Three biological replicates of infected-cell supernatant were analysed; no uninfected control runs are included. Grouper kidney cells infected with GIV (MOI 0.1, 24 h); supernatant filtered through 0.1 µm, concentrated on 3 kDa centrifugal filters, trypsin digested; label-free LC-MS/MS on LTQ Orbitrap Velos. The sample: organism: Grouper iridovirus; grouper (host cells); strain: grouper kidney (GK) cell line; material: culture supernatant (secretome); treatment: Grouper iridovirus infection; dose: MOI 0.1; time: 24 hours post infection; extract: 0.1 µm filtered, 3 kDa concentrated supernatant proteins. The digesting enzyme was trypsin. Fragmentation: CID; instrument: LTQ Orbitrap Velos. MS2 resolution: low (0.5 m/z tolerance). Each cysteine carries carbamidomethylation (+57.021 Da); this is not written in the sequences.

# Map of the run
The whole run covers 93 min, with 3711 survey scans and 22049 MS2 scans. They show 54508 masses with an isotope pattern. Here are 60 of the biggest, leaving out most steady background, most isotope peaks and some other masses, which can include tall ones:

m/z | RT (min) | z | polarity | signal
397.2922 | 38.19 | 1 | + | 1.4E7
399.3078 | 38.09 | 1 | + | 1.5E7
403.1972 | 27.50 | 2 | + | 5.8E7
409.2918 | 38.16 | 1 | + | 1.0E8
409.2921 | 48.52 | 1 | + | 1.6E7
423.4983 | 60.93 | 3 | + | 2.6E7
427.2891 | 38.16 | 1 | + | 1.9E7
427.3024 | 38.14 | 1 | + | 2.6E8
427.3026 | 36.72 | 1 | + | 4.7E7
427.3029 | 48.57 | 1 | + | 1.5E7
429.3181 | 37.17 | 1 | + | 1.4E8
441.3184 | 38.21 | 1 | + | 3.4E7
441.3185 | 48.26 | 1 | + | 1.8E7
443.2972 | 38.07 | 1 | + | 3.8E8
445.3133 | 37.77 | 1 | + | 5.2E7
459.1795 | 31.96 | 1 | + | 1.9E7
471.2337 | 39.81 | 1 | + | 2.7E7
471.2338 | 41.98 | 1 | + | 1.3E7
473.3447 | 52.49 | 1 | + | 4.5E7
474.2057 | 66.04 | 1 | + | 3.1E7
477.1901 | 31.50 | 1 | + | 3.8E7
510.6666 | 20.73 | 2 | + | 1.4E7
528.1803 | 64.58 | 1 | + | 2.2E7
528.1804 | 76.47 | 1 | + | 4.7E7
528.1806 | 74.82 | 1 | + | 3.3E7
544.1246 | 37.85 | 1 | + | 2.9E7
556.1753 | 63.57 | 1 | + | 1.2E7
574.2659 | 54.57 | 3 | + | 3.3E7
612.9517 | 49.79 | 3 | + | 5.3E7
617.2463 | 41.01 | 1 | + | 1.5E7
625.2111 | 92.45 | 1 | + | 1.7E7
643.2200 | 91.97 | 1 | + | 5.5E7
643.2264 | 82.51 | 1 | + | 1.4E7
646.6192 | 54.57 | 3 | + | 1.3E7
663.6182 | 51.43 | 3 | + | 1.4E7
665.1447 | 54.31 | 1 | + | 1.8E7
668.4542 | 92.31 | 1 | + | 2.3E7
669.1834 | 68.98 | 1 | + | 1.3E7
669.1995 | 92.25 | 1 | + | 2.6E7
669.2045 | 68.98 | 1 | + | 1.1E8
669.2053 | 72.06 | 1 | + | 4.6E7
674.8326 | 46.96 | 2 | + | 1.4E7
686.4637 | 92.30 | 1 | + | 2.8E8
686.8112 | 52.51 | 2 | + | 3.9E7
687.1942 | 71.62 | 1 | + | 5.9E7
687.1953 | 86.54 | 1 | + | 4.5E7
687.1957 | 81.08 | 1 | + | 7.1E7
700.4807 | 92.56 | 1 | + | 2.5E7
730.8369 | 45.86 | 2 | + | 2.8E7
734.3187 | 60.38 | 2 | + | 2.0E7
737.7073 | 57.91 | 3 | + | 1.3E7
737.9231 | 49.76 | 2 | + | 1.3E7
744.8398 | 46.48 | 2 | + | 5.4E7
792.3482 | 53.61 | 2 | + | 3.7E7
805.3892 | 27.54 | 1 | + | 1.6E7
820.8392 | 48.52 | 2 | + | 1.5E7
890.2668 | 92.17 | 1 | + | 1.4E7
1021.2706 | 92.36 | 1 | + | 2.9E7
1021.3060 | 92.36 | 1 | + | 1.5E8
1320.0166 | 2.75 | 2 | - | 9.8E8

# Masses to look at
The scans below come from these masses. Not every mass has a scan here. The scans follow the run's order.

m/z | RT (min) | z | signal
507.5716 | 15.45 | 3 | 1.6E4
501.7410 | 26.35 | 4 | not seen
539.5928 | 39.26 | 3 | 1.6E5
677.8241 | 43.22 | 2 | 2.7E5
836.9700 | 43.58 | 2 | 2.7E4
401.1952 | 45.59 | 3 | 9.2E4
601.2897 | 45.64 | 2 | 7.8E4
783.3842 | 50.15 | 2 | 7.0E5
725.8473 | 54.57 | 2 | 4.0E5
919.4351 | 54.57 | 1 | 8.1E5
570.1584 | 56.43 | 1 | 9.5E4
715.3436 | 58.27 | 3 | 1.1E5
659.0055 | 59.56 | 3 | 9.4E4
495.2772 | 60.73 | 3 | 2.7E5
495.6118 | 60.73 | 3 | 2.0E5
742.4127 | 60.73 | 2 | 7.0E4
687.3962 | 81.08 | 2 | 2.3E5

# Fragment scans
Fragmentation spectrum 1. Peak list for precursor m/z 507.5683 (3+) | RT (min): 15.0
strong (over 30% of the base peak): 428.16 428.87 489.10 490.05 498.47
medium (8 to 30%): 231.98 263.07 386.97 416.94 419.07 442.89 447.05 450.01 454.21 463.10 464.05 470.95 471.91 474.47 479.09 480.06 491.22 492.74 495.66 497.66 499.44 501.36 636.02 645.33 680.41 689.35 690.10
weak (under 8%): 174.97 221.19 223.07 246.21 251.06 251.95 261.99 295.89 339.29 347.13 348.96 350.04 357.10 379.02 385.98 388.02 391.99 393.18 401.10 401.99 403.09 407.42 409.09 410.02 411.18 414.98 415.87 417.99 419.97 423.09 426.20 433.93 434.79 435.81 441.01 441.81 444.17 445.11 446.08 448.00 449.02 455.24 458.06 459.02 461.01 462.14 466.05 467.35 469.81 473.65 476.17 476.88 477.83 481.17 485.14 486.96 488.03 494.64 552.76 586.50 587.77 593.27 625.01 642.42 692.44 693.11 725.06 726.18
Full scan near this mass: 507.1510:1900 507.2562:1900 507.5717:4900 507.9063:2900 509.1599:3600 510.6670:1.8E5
Peptide matches: unassigned

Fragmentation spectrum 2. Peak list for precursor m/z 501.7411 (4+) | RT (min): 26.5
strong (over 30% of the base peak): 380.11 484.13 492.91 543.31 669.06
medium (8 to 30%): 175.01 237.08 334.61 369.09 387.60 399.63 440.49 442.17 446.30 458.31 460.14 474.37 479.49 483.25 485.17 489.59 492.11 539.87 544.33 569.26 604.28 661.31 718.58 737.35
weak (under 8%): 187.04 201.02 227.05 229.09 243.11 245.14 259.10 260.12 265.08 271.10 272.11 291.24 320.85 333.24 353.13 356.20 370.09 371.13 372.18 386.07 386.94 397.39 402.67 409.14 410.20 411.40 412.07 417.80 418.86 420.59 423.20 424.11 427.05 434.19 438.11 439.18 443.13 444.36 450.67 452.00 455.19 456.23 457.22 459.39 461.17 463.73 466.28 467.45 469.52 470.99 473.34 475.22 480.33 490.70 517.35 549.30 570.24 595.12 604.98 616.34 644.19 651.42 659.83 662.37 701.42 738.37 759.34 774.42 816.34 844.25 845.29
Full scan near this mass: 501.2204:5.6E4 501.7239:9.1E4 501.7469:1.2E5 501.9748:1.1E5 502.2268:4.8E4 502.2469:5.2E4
Peptide matches:
1) GEPSCLCIEQCKTHKR via the M+1 peak (80%)
Labelled peaks: 175.01 y1 +R | 669.06 y5 | 479.49 y7²⁺ +QC | 543.31 y8²⁺ +E | 737.35 y11²⁺ +LCI | 187.04 b2 +GE | 371.13 b4 +PS | 644.19 b6 +CL

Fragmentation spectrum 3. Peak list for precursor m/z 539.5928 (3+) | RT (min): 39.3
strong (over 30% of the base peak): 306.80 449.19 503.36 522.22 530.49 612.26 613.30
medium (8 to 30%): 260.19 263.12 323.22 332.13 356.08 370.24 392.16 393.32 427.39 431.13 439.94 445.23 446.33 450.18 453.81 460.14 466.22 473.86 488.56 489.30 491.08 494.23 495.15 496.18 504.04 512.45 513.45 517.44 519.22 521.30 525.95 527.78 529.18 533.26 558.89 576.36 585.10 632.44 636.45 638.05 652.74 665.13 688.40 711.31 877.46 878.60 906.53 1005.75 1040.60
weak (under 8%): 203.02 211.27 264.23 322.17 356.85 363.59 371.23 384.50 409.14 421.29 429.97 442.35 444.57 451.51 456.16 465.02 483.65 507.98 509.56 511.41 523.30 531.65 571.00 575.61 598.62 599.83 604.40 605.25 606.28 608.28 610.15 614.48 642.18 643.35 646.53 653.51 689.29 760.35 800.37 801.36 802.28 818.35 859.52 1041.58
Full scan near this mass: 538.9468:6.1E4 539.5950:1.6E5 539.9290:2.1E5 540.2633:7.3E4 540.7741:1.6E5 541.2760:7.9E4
Peptide matches:
1) KAGLCQTFVYGGCR (99%)
Labelled peaks: 392.16 y3 +GCR | 449.19 y4 +G | 612.26 y5 +Y | 306.80 y5²⁺ | 711.31 y6 +V | 370.24 b4 | 906.53 b8 | 453.81 b8²⁺ | 503.36 b9²⁺ +V | 585.10 b10²⁺ +Y | 431.13 y4-H2O | 494.23 b9-H2O²⁺ | 450.18 y4 isotope

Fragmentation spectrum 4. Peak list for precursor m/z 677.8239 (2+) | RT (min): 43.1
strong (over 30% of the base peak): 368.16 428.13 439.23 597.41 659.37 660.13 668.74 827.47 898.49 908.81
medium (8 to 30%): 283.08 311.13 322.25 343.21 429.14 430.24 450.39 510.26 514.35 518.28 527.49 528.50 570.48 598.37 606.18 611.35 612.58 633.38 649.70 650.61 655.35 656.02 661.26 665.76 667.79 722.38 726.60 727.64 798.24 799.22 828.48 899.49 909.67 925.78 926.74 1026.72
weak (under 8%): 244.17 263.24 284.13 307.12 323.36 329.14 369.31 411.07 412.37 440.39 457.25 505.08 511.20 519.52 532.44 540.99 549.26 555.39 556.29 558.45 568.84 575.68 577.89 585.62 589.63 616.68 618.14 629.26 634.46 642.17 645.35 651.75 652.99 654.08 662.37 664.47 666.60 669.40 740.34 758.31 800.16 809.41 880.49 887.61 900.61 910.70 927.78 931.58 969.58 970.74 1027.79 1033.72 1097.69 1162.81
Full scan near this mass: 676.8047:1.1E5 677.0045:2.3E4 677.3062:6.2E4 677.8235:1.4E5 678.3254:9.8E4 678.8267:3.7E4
Peptide matches:
1) EAGAGAATEFQFR (99%)
Labelled peaks: 322.25 y2 +FR | 450.39 y3 +Q | 597.41 y4 +F | 827.47 y6 +TE | 898.49 y7 +A | 969.58 y8 +A | 1026.72 y9 +G | 1097.69 y10 +A | 577.89 y11²⁺ +G | 329.14 b4 | 457.25 b6 +GA | 809.41 y6-H2O | 880.49 y7-H2O | 311.13 b4-H2O | 368.16 b5-H2O | 439.23 b6-H2O | 510.26 b7-H2O | 611.35 b8-H2O | 740.34 b9-H2O | 668.74 parent-H2O²⁺ | 369.31 b5-H2O isotope | 440.39 b6-H2O isotope | 511.20 b7-H2O isotope | 598.37 y4 isotope | 828.48 y6 isotope | 899.49 y7 isotope | 970.74 y8 isotope | 1027.79 y9 isotope

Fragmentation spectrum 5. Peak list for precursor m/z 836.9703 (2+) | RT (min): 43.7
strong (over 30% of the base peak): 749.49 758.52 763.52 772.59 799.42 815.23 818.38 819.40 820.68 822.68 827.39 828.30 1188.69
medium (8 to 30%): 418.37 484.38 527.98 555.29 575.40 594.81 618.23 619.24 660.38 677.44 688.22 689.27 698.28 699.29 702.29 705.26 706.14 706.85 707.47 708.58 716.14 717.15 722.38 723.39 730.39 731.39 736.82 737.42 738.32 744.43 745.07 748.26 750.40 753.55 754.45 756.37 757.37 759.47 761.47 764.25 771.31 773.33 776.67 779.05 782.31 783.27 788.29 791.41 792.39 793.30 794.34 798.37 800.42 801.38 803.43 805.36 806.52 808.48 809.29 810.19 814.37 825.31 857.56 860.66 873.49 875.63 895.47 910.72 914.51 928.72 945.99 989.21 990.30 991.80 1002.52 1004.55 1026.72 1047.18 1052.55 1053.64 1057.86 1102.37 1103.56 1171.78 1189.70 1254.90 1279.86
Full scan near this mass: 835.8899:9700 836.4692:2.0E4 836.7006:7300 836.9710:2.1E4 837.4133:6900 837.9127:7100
Peptide matches:
1) KLLEGEEDRLATGIK via the M+1 peak (99%)
Labelled peaks: 418.37 y4 | 758.52 y7 +RLA | 873.49 y8 +D | 1002.52 y9 +E | 1188.69 y11 +GE | 772.59 y14²⁺ +LLE | 484.38 b4 | 799.42 b7 +GEE | 914.51 b8 +D | 1052.55 b9-H2O | 763.52 b14²⁺ or y14-H2O²⁺ | 827.39 parent-H2O²⁺ | 759.47 y7 isotope | 800.42 b7 isotope | 1189.70 y11 isotope

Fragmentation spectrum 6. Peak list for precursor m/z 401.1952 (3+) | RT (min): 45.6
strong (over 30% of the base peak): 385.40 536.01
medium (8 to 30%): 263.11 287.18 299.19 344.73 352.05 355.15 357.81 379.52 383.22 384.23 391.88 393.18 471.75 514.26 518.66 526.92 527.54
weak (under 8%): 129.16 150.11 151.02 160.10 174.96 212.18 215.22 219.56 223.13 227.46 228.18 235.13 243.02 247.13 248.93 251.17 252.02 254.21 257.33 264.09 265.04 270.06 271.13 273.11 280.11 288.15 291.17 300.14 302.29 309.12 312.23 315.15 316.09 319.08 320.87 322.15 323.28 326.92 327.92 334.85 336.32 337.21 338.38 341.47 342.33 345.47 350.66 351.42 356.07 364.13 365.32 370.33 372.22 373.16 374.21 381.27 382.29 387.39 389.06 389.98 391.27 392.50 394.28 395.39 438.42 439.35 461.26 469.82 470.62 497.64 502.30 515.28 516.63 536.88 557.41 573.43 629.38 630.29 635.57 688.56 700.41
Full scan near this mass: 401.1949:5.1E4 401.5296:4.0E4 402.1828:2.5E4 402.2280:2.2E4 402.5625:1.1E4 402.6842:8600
Peptide matches:
1) MKLEADLHNM (99%)
Labelled peaks: 150.11 y1 +M | 514.26 y4 +LHN | 471.75 y8²⁺ | 536.01 y9²⁺ +K | 357.81 y9³⁺ | 373.16 b3 +MKL | 502.30 b4 +E | 287.18 b5²⁺ +A | 344.73 b6²⁺ +D | 383.22 y3-H2O | 355.15 b3-H2O | 526.92 b9²⁺ or y9-H2O²⁺ | 515.28 y4 isotope

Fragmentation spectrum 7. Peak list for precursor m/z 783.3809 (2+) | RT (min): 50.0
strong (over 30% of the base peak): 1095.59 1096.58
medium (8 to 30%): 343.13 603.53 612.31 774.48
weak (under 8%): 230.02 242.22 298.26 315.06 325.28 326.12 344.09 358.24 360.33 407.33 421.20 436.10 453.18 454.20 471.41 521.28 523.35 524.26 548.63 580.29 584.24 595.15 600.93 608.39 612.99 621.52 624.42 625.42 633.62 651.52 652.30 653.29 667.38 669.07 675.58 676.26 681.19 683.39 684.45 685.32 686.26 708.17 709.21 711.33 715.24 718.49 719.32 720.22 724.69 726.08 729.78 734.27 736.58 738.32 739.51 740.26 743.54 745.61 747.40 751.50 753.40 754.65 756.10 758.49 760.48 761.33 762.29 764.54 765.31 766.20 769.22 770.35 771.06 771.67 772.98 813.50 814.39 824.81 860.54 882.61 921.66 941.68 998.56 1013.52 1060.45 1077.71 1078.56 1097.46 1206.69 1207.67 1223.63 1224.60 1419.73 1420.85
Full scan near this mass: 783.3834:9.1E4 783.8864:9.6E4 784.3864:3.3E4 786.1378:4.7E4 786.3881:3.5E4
Peptide matches:
1) DNIQPGQEYNFLK (80%)
2) DNIQPGQEYNFIK (15%)
Labelled peaks for the leading candidate: 521.28 y4 | 684.45 y5 +Y | 813.50 y6 +E | 998.56 y8 +GQ | 1095.59 y9 +P | 1223.63 y10 +Q | 612.31 y10²⁺ | 669.07 y11²⁺ +I | 230.02 b2 +DN | 343.13 b3 +I | 753.40 b7 | 242.22 y2-H2O | 1078.56 y9-NH3 | 603.53 y10-H2O²⁺ | 454.20 b4-NH3 | 315.06 a3 | 774.48 parent-H2O²⁺ | 814.39 y6 isotope | 1096.58 y9 isotope | 1224.60 y10 isotope

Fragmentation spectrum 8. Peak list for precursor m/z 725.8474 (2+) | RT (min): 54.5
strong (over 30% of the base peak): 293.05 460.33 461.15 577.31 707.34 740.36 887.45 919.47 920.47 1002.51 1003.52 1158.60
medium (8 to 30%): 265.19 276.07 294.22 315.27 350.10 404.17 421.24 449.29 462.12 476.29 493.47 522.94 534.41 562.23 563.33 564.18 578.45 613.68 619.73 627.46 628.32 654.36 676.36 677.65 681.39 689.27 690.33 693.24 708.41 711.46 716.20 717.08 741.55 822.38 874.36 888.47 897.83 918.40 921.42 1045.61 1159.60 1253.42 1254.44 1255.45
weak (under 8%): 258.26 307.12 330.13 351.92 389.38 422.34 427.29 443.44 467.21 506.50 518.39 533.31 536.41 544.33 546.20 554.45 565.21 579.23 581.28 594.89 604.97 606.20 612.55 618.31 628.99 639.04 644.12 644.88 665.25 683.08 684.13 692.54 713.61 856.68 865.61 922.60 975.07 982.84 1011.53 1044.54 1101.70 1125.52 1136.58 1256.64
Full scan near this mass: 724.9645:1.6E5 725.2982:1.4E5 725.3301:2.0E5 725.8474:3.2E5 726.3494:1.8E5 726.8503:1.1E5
Peptide matches:
1) YEGVDFYTSITR (99%)
Labelled peaks: 276.07 y2 +TR | 389.38 y3 +I | 476.29 y4 +S | 577.31 y5 +T | 740.36 y6 +Y | 887.45 y7 +F | 1002.51 y8 +D | 1158.60 y10 +GV | 293.05 b2 +YE | 350.10 b3 +G | 449.29 b4 +V | 564.18 b5 +D | 874.36 b7 +FY | 546.20 b5-H2O | 693.24 b6-H2O | 1044.54 b9-H2O | 265.19 a2 | 421.24 a4 | 717.08 parent-H2O²⁺ | 565.21 b5 isotope | 578.45 y5 isotope | 741.55 y6 isotope | 888.47 y7 isotope | 1003.52 y8 isotope | 1159.60 y10 isotope

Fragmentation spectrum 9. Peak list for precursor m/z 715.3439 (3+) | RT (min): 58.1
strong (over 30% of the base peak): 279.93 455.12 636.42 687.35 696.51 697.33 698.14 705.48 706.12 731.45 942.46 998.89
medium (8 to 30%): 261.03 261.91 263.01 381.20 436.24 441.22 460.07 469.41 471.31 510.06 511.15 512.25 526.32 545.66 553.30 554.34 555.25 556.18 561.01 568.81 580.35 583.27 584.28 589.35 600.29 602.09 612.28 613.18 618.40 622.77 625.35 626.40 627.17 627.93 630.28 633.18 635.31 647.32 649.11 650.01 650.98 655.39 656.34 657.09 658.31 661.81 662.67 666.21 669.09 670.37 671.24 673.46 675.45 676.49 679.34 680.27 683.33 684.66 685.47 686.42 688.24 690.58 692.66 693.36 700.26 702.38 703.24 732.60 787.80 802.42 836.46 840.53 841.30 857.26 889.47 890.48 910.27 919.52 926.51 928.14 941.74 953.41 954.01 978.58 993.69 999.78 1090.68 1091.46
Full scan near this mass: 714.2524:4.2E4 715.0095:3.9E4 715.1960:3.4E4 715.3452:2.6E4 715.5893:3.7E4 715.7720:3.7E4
Peptide matches:
1) YCGSGPPEEIYSAGDSIVIK via the M+2 peak (85%)
Labelled peaks: 731.45 y7 | 802.42 y8 +A | 889.47 y9 +S | 381.20 b3 +YCG | 706.12 b13²⁺ | 998.89 b19²⁺ | 697.33 b13-H2O²⁺ | 890.48 y9 isotope

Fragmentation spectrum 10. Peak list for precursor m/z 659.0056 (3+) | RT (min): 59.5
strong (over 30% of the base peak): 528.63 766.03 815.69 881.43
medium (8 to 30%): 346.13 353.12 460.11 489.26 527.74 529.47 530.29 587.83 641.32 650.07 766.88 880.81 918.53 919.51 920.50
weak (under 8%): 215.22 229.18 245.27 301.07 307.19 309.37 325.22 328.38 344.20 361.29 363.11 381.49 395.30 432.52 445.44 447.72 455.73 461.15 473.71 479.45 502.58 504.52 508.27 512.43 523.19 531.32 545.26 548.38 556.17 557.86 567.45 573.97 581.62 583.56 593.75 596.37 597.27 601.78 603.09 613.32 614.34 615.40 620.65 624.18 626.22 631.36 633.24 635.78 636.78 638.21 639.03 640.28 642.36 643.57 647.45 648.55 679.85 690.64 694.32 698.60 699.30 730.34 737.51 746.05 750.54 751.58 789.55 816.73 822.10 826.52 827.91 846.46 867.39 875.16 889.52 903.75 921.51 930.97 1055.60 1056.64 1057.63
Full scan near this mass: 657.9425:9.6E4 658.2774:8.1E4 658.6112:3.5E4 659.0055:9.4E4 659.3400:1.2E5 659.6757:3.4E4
Peptide matches:
1) LQRESPESEGPAYEGLVL via the M+1 peak (99%)
Labelled peaks: 918.53 y9 | 614.34 b5 | 1056.64 b9 | 528.63 b9²⁺ | 641.32 b12²⁺ +GPA | 815.69 b15²⁺ +YEG | 1057.63 b9 isotope

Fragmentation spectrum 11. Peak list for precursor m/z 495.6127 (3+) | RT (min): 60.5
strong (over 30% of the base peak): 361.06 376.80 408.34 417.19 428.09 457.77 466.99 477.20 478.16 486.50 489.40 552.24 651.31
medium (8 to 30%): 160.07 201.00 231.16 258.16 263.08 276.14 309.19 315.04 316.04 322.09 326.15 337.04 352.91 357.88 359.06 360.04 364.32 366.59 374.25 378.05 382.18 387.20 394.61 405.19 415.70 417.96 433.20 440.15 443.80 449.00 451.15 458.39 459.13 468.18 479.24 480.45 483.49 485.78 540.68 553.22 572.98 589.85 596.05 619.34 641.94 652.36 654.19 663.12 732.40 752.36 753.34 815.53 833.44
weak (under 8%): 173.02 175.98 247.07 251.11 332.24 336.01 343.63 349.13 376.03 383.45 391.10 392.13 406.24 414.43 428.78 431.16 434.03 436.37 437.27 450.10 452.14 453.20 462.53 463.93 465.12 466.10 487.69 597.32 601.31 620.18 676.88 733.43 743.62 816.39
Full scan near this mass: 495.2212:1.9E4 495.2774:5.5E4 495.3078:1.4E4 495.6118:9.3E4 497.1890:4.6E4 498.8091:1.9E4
Peptide matches:
1) LAHPLSLTVFEEK via the M+1 peak (99%)
Labelled peaks: 276.14 y2 +EK | 405.19 y3 +E | 552.24 y4 +F | 651.31 y5 +V | 752.36 y6 +T | 376.80 y6²⁺ | 433.20 y7²⁺ +L | 477.20 y8²⁺ +S | 322.09 b3 +LAH | 619.34 b6 +PLS | 732.40 b7 +L | 833.44 b8 +T | 417.19 b8²⁺ | 466.99 b9²⁺ +V | 387.20 y3-H2O | 408.34 b8-H2O²⁺ | 457.77 y12³⁺ or b9-H2O²⁺ | 489.40 parent-H2O³⁺ | 553.22 y4 isotope | 652.36 y5 isotope | 733.43 b7 isotope | 753.34 y6 isotope

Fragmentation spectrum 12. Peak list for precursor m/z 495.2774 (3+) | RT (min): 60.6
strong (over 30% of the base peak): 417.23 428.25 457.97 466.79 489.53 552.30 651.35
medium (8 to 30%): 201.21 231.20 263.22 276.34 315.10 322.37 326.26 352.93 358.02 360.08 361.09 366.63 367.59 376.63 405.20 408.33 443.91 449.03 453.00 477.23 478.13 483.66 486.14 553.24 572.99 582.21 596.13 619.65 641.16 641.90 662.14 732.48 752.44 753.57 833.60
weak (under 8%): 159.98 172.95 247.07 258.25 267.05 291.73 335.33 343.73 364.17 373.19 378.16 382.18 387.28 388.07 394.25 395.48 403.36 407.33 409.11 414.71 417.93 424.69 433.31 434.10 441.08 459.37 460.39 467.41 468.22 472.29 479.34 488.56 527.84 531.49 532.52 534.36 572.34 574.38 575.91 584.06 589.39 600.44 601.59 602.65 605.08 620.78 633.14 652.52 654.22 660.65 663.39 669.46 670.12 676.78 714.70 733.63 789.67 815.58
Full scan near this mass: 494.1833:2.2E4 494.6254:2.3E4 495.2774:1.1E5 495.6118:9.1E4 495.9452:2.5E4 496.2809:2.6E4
Peptide matches:
1) LAHPLSLTVFEEK (99%)
Labelled peaks: 276.34 y2 +EK | 405.20 y3 +E | 552.30 y4 +F | 651.35 y5 +V | 326.26 y5²⁺ | 752.44 y6 +T | 376.63 y6²⁺ | 582.21 y10²⁺ | 322.37 b3 +LAH | 732.48 b7 | 833.60 b8 +T | 417.23 b8²⁺ | 466.79 b9²⁺ +V | 387.28 y3-H2O | 534.36 y4-H2O | 572.99 y10-H2O²⁺ | 358.02 b7-H2O²⁺ | 408.33 b8-H2O²⁺ | 457.97 y12³⁺ or b9-H2O²⁺ | 489.53 parent-H2O³⁺ | 553.24 y4 isotope | 652.52 y5 isotope | 733.63 b7 isotope | 753.57 y6 isotope

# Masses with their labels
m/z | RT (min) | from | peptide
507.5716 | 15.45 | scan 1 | no label
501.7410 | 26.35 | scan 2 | GEPSCLCIEQCKTHKR via the M+1 peak (uncertain)
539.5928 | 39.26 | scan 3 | KAGLCQTFVYGGCR
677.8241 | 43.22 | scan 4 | EAGAGAATEFQFR
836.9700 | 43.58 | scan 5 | KLLEGEEDRLATGIK via the M+1 peak
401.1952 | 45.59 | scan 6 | MKLEADLHNM
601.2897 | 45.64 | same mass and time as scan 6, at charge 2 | MKLEADLHNM
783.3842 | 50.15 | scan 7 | DNIQPGQEYNFLK (I or L uncertain)
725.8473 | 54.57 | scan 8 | YEGVDFYTSITR
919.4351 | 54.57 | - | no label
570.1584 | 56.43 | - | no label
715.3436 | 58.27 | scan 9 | YCGSGPPEEIYSAGDSIVIK via the M+2 peak
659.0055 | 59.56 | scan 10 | LQRESPESEGPAYEGLVL via the M+1 peak
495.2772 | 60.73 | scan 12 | LAHPLSLTVFEEK
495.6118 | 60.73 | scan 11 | LAHPLSLTVFEEK via the M+1 peak
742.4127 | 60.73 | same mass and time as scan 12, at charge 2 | LAHPLSLTVFEEK
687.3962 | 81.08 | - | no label